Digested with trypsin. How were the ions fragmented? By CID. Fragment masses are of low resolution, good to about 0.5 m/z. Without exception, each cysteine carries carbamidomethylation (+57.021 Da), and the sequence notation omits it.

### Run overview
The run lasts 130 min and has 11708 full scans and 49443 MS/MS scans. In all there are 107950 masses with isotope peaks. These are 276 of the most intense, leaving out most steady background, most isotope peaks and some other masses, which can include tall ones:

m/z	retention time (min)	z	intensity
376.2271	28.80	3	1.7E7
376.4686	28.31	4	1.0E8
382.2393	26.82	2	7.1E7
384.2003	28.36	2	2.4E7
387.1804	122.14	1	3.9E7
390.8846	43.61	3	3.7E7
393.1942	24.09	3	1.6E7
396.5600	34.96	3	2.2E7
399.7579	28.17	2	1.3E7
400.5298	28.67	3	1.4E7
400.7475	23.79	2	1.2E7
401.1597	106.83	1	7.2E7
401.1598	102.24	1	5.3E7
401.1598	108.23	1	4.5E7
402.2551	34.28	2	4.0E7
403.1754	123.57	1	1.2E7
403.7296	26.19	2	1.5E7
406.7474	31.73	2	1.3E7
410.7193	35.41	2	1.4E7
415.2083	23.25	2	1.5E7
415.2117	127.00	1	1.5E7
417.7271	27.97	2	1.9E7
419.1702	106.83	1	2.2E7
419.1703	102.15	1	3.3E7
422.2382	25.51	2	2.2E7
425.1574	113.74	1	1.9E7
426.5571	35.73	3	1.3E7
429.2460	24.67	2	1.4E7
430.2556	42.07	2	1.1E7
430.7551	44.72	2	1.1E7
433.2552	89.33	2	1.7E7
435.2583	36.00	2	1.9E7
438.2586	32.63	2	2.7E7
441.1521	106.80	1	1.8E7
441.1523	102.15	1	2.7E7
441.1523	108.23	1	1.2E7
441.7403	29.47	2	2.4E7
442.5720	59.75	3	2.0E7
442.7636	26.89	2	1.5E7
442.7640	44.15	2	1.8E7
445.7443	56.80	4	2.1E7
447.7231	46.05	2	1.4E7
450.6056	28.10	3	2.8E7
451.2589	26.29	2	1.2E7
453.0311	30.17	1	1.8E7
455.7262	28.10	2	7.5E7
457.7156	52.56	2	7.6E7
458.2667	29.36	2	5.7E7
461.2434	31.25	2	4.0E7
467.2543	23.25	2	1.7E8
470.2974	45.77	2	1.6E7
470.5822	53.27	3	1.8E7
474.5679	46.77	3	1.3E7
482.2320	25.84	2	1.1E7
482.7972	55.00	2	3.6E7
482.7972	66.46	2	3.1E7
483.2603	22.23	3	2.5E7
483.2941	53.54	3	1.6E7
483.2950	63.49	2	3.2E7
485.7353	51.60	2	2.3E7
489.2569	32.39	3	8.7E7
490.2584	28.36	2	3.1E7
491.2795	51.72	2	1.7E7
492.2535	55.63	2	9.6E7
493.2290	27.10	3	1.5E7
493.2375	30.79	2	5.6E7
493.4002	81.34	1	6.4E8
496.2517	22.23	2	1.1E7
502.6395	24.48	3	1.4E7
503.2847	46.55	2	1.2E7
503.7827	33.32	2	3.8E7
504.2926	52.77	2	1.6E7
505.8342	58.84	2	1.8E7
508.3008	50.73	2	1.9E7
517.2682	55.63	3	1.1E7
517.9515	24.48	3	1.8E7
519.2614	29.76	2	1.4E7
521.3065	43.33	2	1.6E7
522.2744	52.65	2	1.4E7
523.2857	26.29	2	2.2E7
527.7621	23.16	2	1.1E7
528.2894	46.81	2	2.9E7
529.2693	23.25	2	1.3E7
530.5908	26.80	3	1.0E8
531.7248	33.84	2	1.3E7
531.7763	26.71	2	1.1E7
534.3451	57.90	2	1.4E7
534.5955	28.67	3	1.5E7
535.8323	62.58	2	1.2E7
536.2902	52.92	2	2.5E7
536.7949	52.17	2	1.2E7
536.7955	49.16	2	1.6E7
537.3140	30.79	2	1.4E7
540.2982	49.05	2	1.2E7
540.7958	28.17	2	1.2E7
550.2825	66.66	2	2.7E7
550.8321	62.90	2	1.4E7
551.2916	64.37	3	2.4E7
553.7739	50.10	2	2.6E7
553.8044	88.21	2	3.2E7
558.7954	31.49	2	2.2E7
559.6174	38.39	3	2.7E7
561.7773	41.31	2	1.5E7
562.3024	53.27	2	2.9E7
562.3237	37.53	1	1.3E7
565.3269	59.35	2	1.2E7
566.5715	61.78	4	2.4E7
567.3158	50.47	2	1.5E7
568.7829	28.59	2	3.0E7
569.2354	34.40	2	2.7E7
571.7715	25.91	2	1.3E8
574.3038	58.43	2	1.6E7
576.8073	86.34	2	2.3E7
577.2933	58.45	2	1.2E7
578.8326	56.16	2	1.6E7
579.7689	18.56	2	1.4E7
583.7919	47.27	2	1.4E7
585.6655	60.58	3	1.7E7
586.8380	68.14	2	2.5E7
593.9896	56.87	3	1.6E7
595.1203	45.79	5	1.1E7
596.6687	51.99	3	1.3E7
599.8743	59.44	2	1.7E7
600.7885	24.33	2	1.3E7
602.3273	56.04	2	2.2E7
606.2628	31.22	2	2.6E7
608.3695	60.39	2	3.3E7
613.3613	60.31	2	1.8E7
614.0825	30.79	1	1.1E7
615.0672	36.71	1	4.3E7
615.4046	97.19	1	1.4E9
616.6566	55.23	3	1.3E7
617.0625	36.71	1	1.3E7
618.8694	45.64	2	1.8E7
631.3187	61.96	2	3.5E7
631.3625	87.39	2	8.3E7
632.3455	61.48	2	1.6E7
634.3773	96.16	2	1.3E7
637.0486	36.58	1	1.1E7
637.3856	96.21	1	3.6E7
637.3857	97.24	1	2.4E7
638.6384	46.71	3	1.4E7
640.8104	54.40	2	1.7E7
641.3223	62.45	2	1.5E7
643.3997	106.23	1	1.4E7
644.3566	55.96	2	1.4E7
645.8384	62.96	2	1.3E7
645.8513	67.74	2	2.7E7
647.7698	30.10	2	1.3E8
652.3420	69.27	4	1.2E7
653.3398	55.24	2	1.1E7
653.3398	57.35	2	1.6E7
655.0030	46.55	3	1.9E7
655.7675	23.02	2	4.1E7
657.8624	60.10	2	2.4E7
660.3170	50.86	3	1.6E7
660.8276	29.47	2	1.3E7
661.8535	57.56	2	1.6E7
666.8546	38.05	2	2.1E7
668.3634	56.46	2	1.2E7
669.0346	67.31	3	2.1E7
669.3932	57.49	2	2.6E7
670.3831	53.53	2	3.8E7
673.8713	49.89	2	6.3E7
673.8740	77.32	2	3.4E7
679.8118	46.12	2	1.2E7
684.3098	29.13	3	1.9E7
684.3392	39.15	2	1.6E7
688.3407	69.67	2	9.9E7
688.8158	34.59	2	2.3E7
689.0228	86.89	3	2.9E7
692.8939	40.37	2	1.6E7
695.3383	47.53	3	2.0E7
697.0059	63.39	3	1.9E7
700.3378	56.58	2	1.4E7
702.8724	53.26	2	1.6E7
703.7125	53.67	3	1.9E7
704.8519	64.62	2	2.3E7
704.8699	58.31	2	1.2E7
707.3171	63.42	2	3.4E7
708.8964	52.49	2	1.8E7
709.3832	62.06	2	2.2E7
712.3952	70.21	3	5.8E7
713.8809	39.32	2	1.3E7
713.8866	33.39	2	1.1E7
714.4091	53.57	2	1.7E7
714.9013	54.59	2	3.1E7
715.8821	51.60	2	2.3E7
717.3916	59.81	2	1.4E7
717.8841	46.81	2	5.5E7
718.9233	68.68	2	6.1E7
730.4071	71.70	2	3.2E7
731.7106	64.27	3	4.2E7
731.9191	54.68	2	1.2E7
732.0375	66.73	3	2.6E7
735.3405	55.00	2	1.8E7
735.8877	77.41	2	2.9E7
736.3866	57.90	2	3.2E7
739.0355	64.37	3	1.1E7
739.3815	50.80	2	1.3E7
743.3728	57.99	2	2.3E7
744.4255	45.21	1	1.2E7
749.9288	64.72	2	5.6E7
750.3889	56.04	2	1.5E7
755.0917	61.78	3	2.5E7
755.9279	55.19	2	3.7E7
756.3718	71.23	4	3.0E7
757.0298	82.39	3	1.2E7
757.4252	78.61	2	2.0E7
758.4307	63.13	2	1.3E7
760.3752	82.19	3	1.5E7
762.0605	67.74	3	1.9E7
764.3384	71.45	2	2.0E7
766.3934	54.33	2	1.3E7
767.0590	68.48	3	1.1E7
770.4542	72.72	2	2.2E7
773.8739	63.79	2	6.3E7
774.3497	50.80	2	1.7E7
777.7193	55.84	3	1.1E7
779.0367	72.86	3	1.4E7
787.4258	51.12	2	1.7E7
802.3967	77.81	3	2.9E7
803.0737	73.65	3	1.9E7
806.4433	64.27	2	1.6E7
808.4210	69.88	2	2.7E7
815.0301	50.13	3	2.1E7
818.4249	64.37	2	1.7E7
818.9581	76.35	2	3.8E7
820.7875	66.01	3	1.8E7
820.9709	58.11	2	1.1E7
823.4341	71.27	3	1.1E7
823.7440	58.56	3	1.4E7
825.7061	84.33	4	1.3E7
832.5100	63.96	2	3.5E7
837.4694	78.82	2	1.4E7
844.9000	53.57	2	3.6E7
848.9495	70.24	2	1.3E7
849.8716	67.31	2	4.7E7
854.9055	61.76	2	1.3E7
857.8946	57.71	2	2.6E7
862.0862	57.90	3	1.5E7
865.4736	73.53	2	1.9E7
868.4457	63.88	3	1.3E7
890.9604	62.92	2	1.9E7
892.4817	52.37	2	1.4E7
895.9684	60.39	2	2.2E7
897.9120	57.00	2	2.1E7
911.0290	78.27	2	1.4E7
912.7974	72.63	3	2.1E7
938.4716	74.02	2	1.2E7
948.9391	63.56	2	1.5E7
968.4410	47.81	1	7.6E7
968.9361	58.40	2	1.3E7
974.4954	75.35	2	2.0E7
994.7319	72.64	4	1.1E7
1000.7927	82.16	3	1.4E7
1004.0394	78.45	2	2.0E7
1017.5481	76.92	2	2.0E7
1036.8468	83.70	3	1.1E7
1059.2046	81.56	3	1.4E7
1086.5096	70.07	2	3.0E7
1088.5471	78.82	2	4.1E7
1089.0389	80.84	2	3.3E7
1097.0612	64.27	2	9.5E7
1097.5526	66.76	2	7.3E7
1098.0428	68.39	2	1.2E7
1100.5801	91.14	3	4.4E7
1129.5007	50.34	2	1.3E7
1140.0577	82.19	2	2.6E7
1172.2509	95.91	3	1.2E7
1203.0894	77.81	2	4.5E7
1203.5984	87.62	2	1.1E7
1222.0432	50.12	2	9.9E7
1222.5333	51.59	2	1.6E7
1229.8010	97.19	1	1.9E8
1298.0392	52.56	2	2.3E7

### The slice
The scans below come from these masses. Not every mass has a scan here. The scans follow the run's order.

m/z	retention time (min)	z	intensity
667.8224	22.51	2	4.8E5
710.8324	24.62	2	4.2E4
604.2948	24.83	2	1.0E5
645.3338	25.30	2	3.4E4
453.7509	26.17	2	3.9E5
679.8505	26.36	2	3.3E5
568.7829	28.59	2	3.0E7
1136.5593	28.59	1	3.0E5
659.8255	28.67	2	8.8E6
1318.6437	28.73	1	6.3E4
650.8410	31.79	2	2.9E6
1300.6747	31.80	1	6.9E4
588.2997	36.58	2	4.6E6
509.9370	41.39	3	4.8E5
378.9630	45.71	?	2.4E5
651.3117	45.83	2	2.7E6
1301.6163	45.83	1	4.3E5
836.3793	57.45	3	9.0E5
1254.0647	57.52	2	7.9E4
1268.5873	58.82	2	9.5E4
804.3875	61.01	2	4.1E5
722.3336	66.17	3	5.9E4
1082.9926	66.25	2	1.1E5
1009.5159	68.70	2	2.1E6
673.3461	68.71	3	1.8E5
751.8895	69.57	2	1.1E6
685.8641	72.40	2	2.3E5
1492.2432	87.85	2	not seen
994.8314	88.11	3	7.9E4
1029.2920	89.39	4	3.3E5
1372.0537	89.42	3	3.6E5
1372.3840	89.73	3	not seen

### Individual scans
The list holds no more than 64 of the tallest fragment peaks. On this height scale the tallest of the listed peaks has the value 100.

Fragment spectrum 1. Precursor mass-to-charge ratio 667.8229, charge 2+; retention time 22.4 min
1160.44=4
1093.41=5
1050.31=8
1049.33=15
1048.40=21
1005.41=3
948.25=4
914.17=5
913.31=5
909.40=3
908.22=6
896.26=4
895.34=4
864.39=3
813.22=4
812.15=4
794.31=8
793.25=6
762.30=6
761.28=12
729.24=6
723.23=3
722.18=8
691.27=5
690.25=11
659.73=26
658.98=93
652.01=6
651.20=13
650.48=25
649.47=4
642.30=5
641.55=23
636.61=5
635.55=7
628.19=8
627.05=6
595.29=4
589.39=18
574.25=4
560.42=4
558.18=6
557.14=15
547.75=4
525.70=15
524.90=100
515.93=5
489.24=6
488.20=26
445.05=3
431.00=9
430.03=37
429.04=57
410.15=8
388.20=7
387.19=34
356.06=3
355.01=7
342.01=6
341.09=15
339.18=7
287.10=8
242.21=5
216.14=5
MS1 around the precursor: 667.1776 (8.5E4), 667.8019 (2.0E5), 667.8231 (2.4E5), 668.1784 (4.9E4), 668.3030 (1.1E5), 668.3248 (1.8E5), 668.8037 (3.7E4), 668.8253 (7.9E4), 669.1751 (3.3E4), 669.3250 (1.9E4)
Leading candidate: QLNAM[+15.9949]ATTTPDR [very strong, 99%]
Ions assigned:
- b2, 242.21
- b3-NH3, 339.18
- y3, 387.19
- y3 M+1, 388.20
- b4-NH3, 410.15
- y4, 488.20
- y4 M+1, 489.24
- b5-NH3, 557.14
- b5-NH3 M+1, 558.18
- b5, 574.25
- y5, 589.39
- b6-NH3, 628.19
- prec-H2O 2+, 658.98
- y6, 690.25
- y6 M+1, 691.27
- b7-NH3, 729.24
- y7, 761.28
- y7 M+1, 762.30
- b9, 948.25
- y10, 1093.41
- b11, 1160.44

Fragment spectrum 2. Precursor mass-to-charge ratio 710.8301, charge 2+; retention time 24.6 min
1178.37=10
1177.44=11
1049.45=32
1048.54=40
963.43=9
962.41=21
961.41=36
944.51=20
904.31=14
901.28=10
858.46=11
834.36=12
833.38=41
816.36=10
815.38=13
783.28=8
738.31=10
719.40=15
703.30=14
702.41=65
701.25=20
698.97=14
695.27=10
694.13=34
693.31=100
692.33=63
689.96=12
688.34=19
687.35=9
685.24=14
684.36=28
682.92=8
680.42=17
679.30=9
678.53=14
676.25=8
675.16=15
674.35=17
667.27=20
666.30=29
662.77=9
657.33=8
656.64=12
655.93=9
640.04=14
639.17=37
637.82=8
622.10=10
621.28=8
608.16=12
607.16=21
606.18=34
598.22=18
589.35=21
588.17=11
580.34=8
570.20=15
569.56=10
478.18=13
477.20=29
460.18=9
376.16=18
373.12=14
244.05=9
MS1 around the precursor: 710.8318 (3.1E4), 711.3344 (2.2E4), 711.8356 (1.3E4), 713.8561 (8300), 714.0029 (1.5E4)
Leading candidate: SGVESGANLETGGDK [very strong, 99%]
Ions assigned:
- b3, 244.05
- b4, 373.12
- y4, 376.16
- b5, 460.18
- y5, 477.20
- y5 M+1, 478.18
- b7-H2O, 570.20
- b7, 588.17
- y6, 606.18
- y13 2+, 639.17
- b8-H2O, 684.36
- y7, 719.40
- b9, 815.38
- y8, 833.38
- y8 M+1, 834.36
- y9, 904.31
- b10, 944.51
- y10, 961.41
- y10 M+1, 962.41
- y11, 1048.54
- y11 M+1, 1049.45
- y12, 1177.44
- y12 M+1, 1178.37

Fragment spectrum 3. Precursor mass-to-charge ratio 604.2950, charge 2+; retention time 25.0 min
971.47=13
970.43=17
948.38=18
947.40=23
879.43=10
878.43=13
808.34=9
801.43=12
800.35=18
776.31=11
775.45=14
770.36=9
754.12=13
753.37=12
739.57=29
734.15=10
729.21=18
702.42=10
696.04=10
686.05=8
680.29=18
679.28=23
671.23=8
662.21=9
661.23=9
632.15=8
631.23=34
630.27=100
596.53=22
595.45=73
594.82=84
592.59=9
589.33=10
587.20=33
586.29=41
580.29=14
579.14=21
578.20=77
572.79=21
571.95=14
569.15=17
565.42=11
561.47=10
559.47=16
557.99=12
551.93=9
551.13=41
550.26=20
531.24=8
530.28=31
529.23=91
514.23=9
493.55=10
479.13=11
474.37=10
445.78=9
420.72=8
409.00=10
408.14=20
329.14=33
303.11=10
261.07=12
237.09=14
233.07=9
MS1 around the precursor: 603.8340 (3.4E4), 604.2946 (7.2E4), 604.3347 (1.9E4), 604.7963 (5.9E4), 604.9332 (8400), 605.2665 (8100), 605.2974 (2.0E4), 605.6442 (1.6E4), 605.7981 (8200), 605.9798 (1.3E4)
Leading candidate: M[+15.9949]IM[+15.9949]AVTPEQR [very strong, 99%]
Ions assigned:
- a2, 233.07
- b2, 261.07
- y2, 303.11
- b3, 408.14
- y8 2+, 474.37
- b4, 479.13
- y4, 529.23
- y4 M+1, 530.28
- b5, 578.20
- b5 M+1, 579.14
- prec-H2O 2+, 595.45
- y5, 630.27
- y5 M+1, 631.23
- b6-H2O, 661.23
- b6, 679.28
- y6, 729.21
- y7, 800.35
- y8, 947.40

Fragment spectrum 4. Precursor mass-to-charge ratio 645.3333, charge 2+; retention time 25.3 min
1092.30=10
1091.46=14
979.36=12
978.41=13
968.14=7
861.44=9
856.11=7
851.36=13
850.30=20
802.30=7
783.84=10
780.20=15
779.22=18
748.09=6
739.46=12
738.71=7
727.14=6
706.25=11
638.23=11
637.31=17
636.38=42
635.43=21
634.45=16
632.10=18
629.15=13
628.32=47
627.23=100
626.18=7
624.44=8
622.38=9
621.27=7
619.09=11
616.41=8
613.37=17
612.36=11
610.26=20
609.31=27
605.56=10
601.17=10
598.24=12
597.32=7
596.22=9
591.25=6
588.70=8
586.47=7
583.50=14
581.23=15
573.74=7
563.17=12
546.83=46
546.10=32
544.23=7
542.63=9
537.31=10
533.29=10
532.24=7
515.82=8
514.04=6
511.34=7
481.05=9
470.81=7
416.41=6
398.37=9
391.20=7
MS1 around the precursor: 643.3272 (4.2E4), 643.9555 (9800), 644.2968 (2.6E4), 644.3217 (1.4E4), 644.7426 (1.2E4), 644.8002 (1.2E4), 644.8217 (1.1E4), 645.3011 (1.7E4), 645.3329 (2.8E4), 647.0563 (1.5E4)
Leading candidate: VVIQASESEAEK [very strong, 99%]
Ions assigned:
- b5, 511.34
- y10 2+, 546.10
- y5, 563.17
- b6-NH3, 581.23
- b6, 598.24
- prec-H2O 2+, 636.38
- y7, 779.22
- y8, 850.30
- y8 M+1, 851.36
- y9, 978.41
- y10, 1091.46
- y10 M+1, 1092.30

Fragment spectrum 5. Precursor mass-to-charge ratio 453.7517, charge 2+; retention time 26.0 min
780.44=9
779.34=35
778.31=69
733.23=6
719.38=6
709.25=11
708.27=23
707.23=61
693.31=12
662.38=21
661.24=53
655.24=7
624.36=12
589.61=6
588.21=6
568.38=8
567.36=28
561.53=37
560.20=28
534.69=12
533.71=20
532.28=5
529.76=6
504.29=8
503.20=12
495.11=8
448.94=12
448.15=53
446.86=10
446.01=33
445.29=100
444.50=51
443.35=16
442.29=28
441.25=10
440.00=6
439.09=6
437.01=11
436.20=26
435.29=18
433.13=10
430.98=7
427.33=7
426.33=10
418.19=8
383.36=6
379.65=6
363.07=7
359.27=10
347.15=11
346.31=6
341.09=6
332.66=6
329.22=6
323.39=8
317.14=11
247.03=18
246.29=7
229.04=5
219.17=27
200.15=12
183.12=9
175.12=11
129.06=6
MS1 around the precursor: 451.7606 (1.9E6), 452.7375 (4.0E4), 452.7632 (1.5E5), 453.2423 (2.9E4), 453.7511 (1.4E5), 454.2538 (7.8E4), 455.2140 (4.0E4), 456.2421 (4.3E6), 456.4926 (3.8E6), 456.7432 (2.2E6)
Leading candidate: KAFGWAAR [very strong, 99%]
Ions assigned:
- y1, 175.12
- b2-NH3, 183.12
- b2, 200.15
- y2-NH3, 229.04
- y3, 317.14
- b3-H2O, 329.22
- b3, 347.15
- prec-H2O 2+, 444.50
- y4, 503.20
- y5, 560.20
- b6, 661.24
- b6 M+1, 662.38
- y6, 707.23
- y6 M+1, 708.27
- y7, 778.31
- y7 M+1, 779.34

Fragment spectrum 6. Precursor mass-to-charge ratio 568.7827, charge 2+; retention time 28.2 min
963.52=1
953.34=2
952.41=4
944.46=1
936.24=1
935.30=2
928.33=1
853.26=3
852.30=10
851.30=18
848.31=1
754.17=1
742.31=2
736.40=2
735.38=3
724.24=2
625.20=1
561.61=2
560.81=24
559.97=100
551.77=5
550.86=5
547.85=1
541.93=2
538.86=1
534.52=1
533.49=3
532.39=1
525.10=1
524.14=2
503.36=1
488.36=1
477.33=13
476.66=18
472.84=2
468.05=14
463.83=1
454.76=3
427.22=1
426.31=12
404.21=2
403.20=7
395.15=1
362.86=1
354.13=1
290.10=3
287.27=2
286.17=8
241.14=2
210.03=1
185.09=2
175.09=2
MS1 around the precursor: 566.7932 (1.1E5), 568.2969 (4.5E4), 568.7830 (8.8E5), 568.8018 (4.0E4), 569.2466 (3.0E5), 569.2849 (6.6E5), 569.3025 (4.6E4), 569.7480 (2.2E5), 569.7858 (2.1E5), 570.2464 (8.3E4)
Leading candidate: LATPETEYGR [very strong, 99%]
Ions assigned:
- b2, 185.09
- b3, 286.17
- y7 2+, 426.31
- y8 2+, 476.66
- y4, 524.14
- prec-H2O 2+, 559.97
- y7, 851.30
- y7 M+1, 852.30
- y8-NH3, 935.30
- y8-NH3 M+1, 936.24
- y8, 952.41
- y8 M+1, 953.34

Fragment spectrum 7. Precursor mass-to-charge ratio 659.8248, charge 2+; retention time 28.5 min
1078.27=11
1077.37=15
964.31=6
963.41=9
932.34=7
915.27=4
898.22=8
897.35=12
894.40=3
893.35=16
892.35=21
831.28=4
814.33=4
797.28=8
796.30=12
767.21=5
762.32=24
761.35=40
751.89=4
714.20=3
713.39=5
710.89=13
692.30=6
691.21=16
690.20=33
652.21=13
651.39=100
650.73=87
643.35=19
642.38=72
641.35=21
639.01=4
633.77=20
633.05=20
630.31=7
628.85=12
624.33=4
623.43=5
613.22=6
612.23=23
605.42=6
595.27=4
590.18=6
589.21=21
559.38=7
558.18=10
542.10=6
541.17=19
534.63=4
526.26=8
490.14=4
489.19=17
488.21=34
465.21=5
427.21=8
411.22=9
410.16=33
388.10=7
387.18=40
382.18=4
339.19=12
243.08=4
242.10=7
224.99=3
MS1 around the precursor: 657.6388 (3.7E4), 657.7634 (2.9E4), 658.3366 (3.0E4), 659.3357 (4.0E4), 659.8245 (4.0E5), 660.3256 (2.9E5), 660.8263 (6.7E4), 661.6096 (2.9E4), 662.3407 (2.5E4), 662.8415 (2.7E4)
Relative to scan 1, the neutral mass is about 16.00 Da lighter. The peaks in common include scan 1's b2, y3, y4, y5, y6 and y7. Moved by the same mass: that scan's b5 to 558.18, b9 to 932.34, y10 to 1077.37.
Leading candidate: QLNAMATTTPDR [very strong, 99%]
Ions assigned:
- b2-NH3, 224.99
- b2, 242.10
- b3-NH3, 339.19
- y3, 387.18
- y3 M+1, 388.10
- b4-NH3, 410.16
- b4-NH3 M+1, 411.22
- b4, 427.21
- y4, 488.21
- b5-NH3, 541.17
- b5-NH3 M+1, 542.10
- b5, 558.18
- y5, 589.21
- y5 M+1, 590.18
- b6-NH3, 612.23
- b6-NH3 M+1, 613.22
- prec-H2O 2+, 650.73
- y6, 690.20
- y6 M+1, 691.21
- b7-NH3, 713.39
- y7, 761.35
- y7 M+1, 762.32
- b8-NH3, 814.33
- b8, 831.28
- y8, 892.35
- b9-NH3, 915.27
- b9, 932.34
- y9, 963.41
- y9 M+1, 964.31
- y10, 1077.37
- y10 M+1, 1078.27

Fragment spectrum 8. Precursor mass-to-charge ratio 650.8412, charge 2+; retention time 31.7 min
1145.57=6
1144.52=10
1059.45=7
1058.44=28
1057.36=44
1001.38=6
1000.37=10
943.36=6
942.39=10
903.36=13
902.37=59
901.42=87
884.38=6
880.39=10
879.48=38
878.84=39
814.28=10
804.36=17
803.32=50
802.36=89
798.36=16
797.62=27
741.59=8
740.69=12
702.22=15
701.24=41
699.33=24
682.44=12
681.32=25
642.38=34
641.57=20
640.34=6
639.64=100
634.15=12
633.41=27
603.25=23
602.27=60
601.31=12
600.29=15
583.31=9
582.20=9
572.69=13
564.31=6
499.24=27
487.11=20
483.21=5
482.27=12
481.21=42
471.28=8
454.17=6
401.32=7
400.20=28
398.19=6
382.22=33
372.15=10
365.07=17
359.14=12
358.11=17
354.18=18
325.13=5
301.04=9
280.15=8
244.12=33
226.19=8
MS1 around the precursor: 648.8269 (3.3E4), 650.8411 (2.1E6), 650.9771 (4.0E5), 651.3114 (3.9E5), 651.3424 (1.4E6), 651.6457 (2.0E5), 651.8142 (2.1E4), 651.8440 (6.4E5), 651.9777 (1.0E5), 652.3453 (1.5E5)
Leading candidate: GVGSVVTVDQDPK [very strong, 99%]
Ions assigned:
- y2-H2O, 226.19
- y2, 244.12
- b4, 301.04
- y3, 359.14
- a5, 372.15
- b5-H2O, 382.22
- b5, 400.20
- b5 M+1, 401.32
- a6, 471.28
- b6-H2O, 481.21
- b6-H2O M+1, 482.27
- y4, 487.11
- b6, 499.24
- y11 2+, 572.69
- b7-H2O, 582.20
- b7, 600.29
- y5, 602.27
- y5 M+1, 603.25
- b8-H2O, 681.32
- b8-H2O M+1, 682.44
- b8, 699.33
- y6, 701.24
- y6 M+1, 702.22
- y7, 802.36
- y7 M+1, 803.32
- b9, 814.28
- y8-NH3, 884.38
- y8, 901.42
- y8 M+1, 902.37
- b10, 942.39
- b10 M+1, 943.36
- y9, 1000.37
- y9 M+1, 1001.38
- b11, 1057.36
- b11 M+1, 1058.44
- y11, 1144.52
- y11 M+1, 1145.57

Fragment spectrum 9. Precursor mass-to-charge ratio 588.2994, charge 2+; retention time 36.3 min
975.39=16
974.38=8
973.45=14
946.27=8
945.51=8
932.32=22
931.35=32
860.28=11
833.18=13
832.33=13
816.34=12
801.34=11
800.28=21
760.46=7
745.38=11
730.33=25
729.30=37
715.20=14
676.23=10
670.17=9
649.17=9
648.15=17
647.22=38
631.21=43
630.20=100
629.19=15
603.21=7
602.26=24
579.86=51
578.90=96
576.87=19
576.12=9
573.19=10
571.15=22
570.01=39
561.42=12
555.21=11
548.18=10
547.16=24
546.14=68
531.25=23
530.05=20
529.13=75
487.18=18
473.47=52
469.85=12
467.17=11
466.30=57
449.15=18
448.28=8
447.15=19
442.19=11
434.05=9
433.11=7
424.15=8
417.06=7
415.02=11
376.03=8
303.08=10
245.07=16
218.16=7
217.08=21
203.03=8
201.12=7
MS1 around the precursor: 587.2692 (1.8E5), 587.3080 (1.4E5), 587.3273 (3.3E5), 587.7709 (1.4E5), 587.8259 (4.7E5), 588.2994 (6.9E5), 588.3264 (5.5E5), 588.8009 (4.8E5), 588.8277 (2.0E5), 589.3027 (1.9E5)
Compared with scan 3, this peptide measures about 31.99 Da lighter. Shared peaks include scan 3's y2, y4, y5, y6 and y7. Moved by the same mass: scan 3's b3 to 376.03, b4 to 447.15, b5 to 546.14, b6 to 647.22.
Leading candidate: MIMAVTPEQR [very strong, 99%]
Ions assigned:
- a2, 217.08
- b2, 245.07
- y2, 303.08
- b3, 376.03
- b4, 447.15
- y8 2+, 466.30
- y4, 529.13
- y4 M+1, 530.05
- b5, 546.14
- b5 M+1, 547.16
- prec-H2O 2+, 578.90
- b6-H2O, 629.19
- y5, 630.20
- y5 M+1, 631.21
- b6, 647.22
- b6 M+1, 648.15
- y6, 729.30
- y7, 800.28
- y7 M+1, 801.34
- y8, 931.35
- y8 M+1, 932.32

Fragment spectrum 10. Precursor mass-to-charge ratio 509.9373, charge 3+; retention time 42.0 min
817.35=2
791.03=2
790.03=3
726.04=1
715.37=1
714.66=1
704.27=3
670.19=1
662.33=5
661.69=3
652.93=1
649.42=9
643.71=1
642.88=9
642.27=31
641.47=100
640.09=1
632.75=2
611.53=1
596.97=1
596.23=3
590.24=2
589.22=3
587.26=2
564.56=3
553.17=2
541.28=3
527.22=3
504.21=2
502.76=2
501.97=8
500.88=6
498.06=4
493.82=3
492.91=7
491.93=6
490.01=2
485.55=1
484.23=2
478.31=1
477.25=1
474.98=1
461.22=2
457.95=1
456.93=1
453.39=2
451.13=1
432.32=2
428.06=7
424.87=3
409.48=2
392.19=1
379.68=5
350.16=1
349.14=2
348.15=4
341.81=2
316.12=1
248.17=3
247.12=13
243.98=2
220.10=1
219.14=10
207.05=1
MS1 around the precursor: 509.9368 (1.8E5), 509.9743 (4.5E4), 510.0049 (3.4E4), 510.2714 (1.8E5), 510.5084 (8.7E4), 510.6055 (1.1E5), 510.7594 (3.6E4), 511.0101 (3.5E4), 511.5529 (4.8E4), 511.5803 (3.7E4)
Leading candidate: not identified

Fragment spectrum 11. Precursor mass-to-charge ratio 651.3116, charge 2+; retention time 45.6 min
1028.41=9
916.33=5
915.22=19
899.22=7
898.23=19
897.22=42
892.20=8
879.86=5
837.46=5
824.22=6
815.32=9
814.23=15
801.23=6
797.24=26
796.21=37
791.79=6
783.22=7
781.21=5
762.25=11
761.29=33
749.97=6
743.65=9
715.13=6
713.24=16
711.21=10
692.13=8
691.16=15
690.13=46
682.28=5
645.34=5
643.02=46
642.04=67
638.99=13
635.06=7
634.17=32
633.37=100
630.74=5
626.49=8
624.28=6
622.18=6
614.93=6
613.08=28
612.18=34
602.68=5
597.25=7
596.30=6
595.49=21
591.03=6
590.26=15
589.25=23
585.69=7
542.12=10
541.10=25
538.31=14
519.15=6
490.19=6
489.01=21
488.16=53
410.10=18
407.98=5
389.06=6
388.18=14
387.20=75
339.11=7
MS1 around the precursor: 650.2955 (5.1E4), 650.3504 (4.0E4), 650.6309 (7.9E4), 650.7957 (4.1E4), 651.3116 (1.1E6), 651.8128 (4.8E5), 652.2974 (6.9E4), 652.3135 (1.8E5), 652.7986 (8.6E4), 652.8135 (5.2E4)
Against scan 7, the neutral mass is about 17.03 Da lighter. The peaks in common include scan 7's y3, y4, y5, y6, y7 and y8. Moved by the same mass: scan 7's b4 to 410.10, b5 to 541.10, b8 to 814.23, b9 to 915.22.
Leading candidate: [-17.0265]-QLNAMATTTPDR [very strong, 99%]
Ions assigned:
- b3, 339.11
- y3, 387.20
- y3 M+1, 388.18
- b4, 410.10
- y4, 488.16
- y4 M+1, 489.01
- b5, 541.10
- b5 M+1, 542.12
- y5, 589.25
- b6, 612.18
- prec-H2O 2+, 642.04
- y6, 690.13
- y6 M+1, 691.16
- b7, 713.24
- y7, 761.29
- y7 M+1, 762.25
- b8-H2O, 796.21
- b8, 814.23
- b8 M+1, 815.32
- y8, 892.20
- b9-H2O, 897.22
- b9-H2O M+1, 898.23
- b9, 915.22
- b9 M+1, 916.33

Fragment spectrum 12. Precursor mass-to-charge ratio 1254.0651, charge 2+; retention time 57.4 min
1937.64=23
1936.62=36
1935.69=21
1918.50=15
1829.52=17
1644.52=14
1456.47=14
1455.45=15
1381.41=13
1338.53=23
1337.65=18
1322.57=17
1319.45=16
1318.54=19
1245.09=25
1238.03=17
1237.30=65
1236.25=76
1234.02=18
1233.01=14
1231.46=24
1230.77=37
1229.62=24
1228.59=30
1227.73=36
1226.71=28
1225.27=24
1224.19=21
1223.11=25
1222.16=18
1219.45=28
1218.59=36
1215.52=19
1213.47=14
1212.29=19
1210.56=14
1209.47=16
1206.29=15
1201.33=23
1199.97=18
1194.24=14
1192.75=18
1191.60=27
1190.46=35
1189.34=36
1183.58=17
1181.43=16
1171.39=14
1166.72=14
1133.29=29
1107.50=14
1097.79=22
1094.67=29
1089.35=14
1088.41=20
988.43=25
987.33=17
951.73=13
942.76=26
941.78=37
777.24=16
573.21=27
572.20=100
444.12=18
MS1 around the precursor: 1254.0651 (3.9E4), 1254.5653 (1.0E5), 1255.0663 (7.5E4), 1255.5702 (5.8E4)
Leading candidate: EIAAFFGQTSHETTGGWDGAPDGR [strong, 90%]
Ions assigned:
- y4, 444.12
- y6, 572.20
- y6 M+1, 573.21
- y10, 987.33
- y11, 1088.41
- y11 M+1, 1089.35
- b11-H2O or y12-H2O, 1171.39
- y12 or b11, 1189.34
- prec-H2O 2+, 1245.09
- b12 or y13, 1318.54
- y14, 1455.45
- y14 M+1, 1456.47
- b18, 1935.69

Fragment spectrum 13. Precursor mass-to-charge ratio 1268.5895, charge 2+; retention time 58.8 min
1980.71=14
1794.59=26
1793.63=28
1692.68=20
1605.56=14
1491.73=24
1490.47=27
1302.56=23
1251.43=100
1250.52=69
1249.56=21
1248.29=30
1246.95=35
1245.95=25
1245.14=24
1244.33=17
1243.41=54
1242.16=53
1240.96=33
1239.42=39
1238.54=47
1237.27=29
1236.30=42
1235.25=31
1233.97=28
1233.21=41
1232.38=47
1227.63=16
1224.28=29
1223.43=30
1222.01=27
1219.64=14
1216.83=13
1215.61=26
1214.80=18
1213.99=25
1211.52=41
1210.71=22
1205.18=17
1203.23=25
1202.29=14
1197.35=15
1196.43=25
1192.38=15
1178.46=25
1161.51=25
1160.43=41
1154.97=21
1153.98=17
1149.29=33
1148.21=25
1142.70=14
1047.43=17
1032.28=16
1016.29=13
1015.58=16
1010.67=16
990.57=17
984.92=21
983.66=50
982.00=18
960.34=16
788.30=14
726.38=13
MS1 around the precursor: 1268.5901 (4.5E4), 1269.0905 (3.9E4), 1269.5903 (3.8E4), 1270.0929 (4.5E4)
Leading candidate: DNLTLWTSDNTDEAGDEIKEAAK [very strong, 99%]
Ions assigned:
- b6-NH3, 726.38
- y7, 788.30
- y9, 960.34
- y18 2+, 990.57
- y21 2+, 1153.98
- y11 or b10, 1160.43
- y22 2+, 1211.52
- b11-H2O, 1243.41
- b11-H2O M+1, 1244.33
- y14, 1490.47
- y15, 1605.56
- y16, 1692.68
- y17, 1793.63
- y17 M+1, 1794.59

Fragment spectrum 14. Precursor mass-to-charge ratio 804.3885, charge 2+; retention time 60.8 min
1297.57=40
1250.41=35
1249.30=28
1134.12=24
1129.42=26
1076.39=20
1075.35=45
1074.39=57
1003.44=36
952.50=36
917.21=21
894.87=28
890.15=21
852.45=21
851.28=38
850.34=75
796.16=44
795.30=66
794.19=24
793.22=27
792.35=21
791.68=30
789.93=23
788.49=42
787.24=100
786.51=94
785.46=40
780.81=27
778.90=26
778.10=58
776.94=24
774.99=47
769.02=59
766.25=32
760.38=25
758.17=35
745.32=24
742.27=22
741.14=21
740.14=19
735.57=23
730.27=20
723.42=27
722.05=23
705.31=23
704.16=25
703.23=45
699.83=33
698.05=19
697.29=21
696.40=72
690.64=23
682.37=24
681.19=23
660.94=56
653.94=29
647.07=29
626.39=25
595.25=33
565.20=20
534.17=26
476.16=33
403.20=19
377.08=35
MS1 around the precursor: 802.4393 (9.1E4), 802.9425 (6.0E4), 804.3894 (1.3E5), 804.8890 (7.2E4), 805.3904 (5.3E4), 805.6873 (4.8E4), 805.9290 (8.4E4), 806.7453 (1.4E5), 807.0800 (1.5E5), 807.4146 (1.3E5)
Leading candidate: SEAAN[+0.9840]GNIFNIVSDR [strong, 95%]
Ions assigned:
- y3, 377.08
- y4, 476.16
- y12 2+, 660.94
- y13 2+, 696.40
- y6, 703.23
- y6 M+1, 704.16
- a8, 730.27
- b8-H2O, 740.14
- b8-NH3, 741.14
- b8, 758.17
- prec-H2O 2+, 795.30
- y7, 850.34
- y7 M+1, 851.28

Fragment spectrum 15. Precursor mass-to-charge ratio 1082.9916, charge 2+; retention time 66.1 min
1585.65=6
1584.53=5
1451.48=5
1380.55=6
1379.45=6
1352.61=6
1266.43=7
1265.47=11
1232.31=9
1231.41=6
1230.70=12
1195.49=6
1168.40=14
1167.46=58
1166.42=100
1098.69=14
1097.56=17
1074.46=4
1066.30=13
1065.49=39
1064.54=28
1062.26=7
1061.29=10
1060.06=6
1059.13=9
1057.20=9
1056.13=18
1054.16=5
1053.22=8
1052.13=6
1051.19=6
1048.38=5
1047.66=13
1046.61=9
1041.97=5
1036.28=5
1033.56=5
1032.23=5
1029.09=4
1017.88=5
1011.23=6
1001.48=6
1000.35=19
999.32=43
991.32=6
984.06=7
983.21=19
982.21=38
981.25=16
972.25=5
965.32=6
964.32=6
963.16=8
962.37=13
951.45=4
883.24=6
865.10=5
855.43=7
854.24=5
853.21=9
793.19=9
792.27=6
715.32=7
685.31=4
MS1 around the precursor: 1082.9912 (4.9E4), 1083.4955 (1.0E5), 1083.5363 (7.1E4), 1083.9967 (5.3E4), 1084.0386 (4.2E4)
Leading candidate: GGYFEMTNVPSESVDEIYK [strong, 90%]
Ions assigned:
- y7, 853.21
- y7 M+1, 854.24
- b8-NH3, 883.24
- b9-H2O, 981.25
- y8, 982.21
- y8 M+1, 983.21
- b9, 999.32
- b9 M+1, 1000.35
- y10, 1166.42
- y10 M+1, 1167.46
- y11, 1265.47
- y11 M+1, 1266.43
- y12, 1379.45
- y12 M+1, 1380.55

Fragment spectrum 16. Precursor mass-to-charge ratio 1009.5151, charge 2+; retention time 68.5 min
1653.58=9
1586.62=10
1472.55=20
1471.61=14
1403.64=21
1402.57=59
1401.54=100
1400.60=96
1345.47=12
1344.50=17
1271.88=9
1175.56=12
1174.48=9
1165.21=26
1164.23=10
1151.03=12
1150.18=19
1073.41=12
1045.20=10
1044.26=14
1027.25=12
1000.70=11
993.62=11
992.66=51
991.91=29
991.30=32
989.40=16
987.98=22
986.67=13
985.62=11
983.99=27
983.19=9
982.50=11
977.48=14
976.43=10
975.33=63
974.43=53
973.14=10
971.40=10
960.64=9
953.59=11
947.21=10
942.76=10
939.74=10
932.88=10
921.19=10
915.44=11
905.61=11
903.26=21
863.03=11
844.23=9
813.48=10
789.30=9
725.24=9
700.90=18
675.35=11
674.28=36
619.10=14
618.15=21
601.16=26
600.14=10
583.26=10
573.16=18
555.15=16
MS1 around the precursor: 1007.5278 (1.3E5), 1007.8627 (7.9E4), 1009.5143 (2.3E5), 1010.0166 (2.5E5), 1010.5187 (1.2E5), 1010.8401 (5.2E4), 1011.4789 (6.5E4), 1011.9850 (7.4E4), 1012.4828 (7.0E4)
Leading candidate: FDGLNAPETVANDPVIAFK [very strong, 99%]
Ions assigned:
- b6-H2O, 600.14
- b6-NH3, 601.16
- b6, 618.15
- y6, 674.28
- y6 M+1, 675.35
- y13 2+, 700.90
- y7, 789.30
- b8, 844.23
- y8, 903.26
- y9, 974.43
- b10, 1044.26
- b10 M+1, 1045.20
- y10, 1073.41
- y11, 1174.48
- b13, 1344.50
- b13 M+1, 1345.47
- y13, 1400.60
- y13 M+1, 1401.54
- y14, 1471.61
- b16, 1653.58

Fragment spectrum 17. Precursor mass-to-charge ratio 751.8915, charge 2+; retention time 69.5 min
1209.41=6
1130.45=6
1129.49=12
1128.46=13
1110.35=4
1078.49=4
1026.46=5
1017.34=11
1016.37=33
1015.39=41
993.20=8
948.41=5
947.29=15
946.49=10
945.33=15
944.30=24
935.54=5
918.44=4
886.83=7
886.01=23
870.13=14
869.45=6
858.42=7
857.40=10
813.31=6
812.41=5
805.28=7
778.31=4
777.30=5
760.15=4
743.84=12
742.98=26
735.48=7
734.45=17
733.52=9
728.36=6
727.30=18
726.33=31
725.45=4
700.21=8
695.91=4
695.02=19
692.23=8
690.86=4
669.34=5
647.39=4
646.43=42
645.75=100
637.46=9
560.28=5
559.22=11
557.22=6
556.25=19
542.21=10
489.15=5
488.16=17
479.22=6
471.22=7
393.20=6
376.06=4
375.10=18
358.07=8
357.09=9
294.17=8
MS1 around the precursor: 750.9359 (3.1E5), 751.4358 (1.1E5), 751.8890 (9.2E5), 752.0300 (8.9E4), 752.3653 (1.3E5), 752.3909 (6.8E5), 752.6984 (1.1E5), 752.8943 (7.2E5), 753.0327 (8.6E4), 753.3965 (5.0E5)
Leading candidate: NPYIASMGIYVFK [very strong, 99%]
Ions assigned:
- y2, 294.17
- b3-H2O, 357.09
- b3, 375.10
- y3, 393.20
- b4-NH3, 471.22
- b4, 488.16
- b4 M+1, 489.15
- b5-NH3, 542.21
- y4, 556.25
- y4 M+1, 557.22
- b5, 559.22
- b5 M+1, 560.28
- y11-H2O 2+, 637.46
- y11 2+, 646.43
- y5, 669.34
- y12 2+, 695.02
- y6, 726.33
- y6 M+1, 727.30
- prec-H2O 2+, 742.98
- b7, 777.30
- y7, 857.40
- y7 M+1, 858.42
- y8, 944.30
- y8 M+1, 945.33
- b9, 947.29
- b9 M+1, 948.41
- y9, 1015.39
- y9 M+1, 1016.37
- y10, 1128.46
- b11, 1209.41

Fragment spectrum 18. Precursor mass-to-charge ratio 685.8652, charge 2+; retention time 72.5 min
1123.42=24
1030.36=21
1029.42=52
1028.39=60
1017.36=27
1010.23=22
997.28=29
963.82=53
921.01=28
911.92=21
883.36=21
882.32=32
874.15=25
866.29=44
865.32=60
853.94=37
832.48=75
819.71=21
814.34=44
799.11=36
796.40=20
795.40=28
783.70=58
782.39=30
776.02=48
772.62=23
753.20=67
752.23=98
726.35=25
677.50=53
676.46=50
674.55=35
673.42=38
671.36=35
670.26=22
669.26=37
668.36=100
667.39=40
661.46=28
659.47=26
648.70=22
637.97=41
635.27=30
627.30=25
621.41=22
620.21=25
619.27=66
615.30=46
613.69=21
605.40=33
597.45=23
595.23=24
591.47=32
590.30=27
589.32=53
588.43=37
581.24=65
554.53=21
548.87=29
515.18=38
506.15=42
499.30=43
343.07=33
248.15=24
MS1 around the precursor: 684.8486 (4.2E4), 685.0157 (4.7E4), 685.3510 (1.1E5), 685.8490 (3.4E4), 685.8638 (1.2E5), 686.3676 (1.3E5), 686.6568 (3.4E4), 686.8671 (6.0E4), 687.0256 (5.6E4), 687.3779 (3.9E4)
Leading candidate: AAAEYLYDILTK [very strong, 99%]
Ions assigned:
- y2, 248.15
- b4, 343.07
- b5, 506.15
- y5, 589.32
- y5 M+1, 590.30
- b6, 619.27
- b6 M+1, 620.21
- prec-H2O 2+, 676.46
- y6, 752.23
- b7, 782.39
- y7, 865.32
- b9, 1010.23
- y8, 1028.39
- b10, 1123.42

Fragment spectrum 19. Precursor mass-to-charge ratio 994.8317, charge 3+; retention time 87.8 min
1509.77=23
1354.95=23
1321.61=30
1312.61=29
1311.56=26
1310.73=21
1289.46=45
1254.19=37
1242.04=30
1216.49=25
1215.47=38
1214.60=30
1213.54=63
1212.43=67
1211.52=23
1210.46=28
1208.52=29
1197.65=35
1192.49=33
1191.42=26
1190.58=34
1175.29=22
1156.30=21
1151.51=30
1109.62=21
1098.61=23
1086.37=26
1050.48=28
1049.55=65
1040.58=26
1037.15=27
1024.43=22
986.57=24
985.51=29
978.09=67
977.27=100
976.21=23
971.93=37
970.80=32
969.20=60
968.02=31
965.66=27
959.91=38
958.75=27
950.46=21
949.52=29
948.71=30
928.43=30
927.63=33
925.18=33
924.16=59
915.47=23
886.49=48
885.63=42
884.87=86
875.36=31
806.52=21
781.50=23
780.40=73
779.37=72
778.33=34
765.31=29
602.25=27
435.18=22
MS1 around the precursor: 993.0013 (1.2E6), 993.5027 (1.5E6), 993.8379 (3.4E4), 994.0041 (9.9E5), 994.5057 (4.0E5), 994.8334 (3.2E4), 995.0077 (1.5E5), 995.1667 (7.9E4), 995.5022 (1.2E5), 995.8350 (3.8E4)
Leading candidate: IFSQPDVVAEEPWYGIEQEYTLLQK [strong, 90%]
Ions assigned:
- y5, 602.25
- y6, 765.31
- y14 2+, 884.87
- b8, 886.49
- b17-H2O 2+, 971.93
- b10, 1086.37
- y18 2+, 1098.61
- b19 2+, 1109.62
- y9, 1151.51
- b11, 1215.47
- b11 M+1, 1216.49
- b21 2+, 1242.04
- y21 2+, 1254.19
- b12, 1312.61
- y11, 1321.61
- b23 2+, 1354.95

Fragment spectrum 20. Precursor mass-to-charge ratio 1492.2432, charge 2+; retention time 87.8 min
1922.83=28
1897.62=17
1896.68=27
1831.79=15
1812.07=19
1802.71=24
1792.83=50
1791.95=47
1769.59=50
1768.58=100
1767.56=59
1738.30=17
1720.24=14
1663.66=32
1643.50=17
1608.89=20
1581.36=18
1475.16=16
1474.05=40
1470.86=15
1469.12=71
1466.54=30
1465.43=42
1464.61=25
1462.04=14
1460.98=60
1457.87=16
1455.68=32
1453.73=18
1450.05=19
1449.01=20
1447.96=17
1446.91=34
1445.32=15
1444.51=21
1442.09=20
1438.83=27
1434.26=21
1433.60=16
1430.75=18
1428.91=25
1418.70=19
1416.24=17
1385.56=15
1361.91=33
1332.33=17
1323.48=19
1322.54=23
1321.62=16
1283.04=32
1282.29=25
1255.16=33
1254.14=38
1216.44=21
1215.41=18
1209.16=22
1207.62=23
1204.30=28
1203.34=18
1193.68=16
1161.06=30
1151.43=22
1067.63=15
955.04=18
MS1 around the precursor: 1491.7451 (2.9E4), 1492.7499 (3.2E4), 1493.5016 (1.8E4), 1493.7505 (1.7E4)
Leading candidate: IFSQPDVVAEEPWYGIEQEYTLLQK isolated at M+1 [weak, 45%]
Ions assigned:
- y9, 1151.43
- b11, 1215.41
- y21 2+, 1254.14
- y11, 1321.62
- y23 2+, 1361.91
- y14, 1767.56
- b16, 1831.79

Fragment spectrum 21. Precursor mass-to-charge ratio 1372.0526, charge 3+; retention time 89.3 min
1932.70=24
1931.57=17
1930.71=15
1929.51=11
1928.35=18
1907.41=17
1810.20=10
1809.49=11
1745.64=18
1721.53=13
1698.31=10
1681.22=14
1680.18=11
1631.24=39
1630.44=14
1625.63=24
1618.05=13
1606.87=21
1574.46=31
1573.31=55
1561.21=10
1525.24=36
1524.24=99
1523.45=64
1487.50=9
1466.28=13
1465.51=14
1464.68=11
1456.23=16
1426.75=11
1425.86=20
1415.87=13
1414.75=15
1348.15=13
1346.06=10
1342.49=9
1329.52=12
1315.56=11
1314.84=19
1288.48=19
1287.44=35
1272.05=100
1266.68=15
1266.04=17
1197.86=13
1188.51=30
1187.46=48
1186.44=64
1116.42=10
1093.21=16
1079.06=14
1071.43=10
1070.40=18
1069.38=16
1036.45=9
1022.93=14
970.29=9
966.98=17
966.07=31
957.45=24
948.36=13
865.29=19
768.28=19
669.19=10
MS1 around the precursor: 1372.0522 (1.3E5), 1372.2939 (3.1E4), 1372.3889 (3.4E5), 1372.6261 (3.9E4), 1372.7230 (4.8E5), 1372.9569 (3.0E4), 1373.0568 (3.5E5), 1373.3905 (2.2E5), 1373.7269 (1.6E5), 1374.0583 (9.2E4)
Leading candidate: MGIPVEEVDVPVVGGHAGITILPLFSQATPAANLSEEDLK [strong, 90%]
Ions assigned:
- y18 2+, 966.07
- b9, 970.29
- b21 2+, 1036.45
- b10, 1069.38
- y20 2+, 1079.06
- y11, 1186.44
- y11 M+1, 1187.46
- b24 2+, 1197.86
- y37 3+, 1272.05
- y12, 1287.44
- y12 M+1, 1288.48
- b26 2+, 1314.84
- b29 2+, 1464.68
- y30 2+, 1523.45
- y31 2+ or y15, 1573.31
- y32 2+, 1630.44
- y33 2+, 1680.18
- b34 2+, 1698.31
- y37 2+, 1907.41
- b38 2+, 1928.35
- y18, 1930.71
- y18 M+1, 1931.57

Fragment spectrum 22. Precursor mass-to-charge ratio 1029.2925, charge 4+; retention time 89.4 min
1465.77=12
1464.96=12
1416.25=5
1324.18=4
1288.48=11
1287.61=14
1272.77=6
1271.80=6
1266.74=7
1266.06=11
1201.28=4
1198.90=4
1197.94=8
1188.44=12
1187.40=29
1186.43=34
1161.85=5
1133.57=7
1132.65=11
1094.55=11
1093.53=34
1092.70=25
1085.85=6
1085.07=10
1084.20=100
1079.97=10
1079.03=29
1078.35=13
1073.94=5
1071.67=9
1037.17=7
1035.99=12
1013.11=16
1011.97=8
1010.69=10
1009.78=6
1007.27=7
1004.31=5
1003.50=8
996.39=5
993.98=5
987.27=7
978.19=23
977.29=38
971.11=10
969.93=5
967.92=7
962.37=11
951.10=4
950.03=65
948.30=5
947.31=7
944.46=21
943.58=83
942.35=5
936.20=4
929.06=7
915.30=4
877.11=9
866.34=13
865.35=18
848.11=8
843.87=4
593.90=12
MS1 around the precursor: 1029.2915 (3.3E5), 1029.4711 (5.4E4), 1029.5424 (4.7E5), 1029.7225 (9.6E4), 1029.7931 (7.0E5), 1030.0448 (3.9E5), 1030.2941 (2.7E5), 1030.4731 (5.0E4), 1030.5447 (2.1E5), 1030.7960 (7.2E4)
Same neutral mass as scan 21, in a different charge state and at about the same time. The peaks in common include scan 21's b21 2+, b29 2+, y12 and y20 2+.
Leading candidate: MGIPVEEVDVPVVGGHAGITILPLFSQATPAANLSEEDLK [strong, 90%]
Ions assigned:
- y11 2+, 593.90
- b17 2+, 843.87
- b19 2+, 929.06
- y8, 947.31
- y8 M+1, 948.30
- b21 2+, 1035.99
- y20 2+, 1079.03
- b22 2+, 1092.70
- y11 or y22 2+, 1186.43
- y12, 1287.61
- y12 M+1, 1288.48
- b29 2+, 1464.96

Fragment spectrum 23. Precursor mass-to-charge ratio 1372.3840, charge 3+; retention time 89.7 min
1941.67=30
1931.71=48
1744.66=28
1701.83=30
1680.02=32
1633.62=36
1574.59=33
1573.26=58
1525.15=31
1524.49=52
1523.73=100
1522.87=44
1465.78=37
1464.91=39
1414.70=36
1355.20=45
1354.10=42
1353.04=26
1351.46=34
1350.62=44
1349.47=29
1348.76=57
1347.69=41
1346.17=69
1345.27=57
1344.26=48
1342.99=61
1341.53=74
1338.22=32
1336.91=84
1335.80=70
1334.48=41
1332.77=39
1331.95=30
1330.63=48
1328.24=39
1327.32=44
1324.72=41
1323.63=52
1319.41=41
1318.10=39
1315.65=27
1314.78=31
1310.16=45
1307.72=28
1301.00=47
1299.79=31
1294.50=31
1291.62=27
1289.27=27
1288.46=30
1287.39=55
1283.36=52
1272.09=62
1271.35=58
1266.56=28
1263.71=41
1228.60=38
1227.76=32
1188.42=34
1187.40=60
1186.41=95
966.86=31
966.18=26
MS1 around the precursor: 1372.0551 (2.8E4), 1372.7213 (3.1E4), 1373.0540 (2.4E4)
Relative to scan 21, the neutral mass is about 0.99 Da heavier. Shared peaks include scan 21's b26 2+, b29 2+ and y30 2+.
Leading candidate: MGIPVEEVDVPVVGGHAGITILPLFSQATPAAN[+0.9840]LSEEDLK [moderate, 65%]; MGIPVEEVDVPVVGGHAGITILPLFSQ[+0.9840]ATPAANLSEEDLK [very weak, 10%]
Ions assigned (best match):
- b25 2+, 1271.35
- b26 2+, 1314.78
- y25 2+, 1319.41
- y26 2+, 1347.69
- b28 2+, 1414.70
- b29 2+, 1464.91
- y30 2+, 1523.73
- y31 2+, 1573.26
- y15, 1574.59
- y34 2+, 1744.66
- y18, 1931.71

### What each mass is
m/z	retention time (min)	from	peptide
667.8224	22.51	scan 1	QLNAM[+15.9949]ATTTPDR
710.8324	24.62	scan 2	SGVESGANLETGGDK
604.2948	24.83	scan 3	M[+15.9949]IM[+15.9949]AVTPEQR
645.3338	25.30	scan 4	VVIQASESEAEK
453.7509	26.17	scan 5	KAFGWAAR
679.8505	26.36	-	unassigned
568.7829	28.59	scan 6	LATPETEYGR
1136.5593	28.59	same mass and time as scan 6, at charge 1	LATPETEYGR
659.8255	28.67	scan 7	QLNAMATTTPDR
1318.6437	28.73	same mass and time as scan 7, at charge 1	QLNAMATTTPDR
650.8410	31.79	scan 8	GVGSVVTVDQDPK
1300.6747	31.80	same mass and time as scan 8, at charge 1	GVGSVVTVDQDPK
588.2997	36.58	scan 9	MIMAVTPEQR
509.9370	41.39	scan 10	unassigned
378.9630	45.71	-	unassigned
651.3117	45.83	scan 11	[-17.0265]-QLNAMATTTPDR
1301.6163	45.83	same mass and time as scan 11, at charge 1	[-17.0265]-QLNAMATTTPDR
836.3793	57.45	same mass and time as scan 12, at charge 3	EIAAFFGQTSHETTGGWDGAPDGR
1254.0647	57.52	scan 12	EIAAFFGQTSHETTGGWDGAPDGR
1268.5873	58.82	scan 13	DNLTLWTSDNTDEAGDEIKEAAK
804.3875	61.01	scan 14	SEAAN[+0.9840]GNIFNIVSDR
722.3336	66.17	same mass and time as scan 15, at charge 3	GGYFEMTNVPSESVDEIYK
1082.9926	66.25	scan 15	GGYFEMTNVPSESVDEIYK
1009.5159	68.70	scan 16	FDGLNAPETVANDPVIAFK
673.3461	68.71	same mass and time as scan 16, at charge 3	FDGLNAPETVANDPVIAFK
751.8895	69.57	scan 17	NPYIASMGIYVFK
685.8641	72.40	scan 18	AAAEYLYDILTK
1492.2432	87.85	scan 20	IFSQPDVVAEEPWYGIEQEYTLLQK isolated at M+1 (only a guess)
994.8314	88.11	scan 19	IFSQPDVVAEEPWYGIEQEYTLLQK
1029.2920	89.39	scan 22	MGIPVEEVDVPVVGGHAGITILPLFSQATPAANLSEEDLK
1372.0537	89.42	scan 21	MGIPVEEVDVPVVGGHAGITILPLFSQATPAANLSEEDLK
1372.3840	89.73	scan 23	MGIPVEEVDVPVVGGHAGITILPLFSQATPAAN[+0.9840]LSEEDLK (uncertain)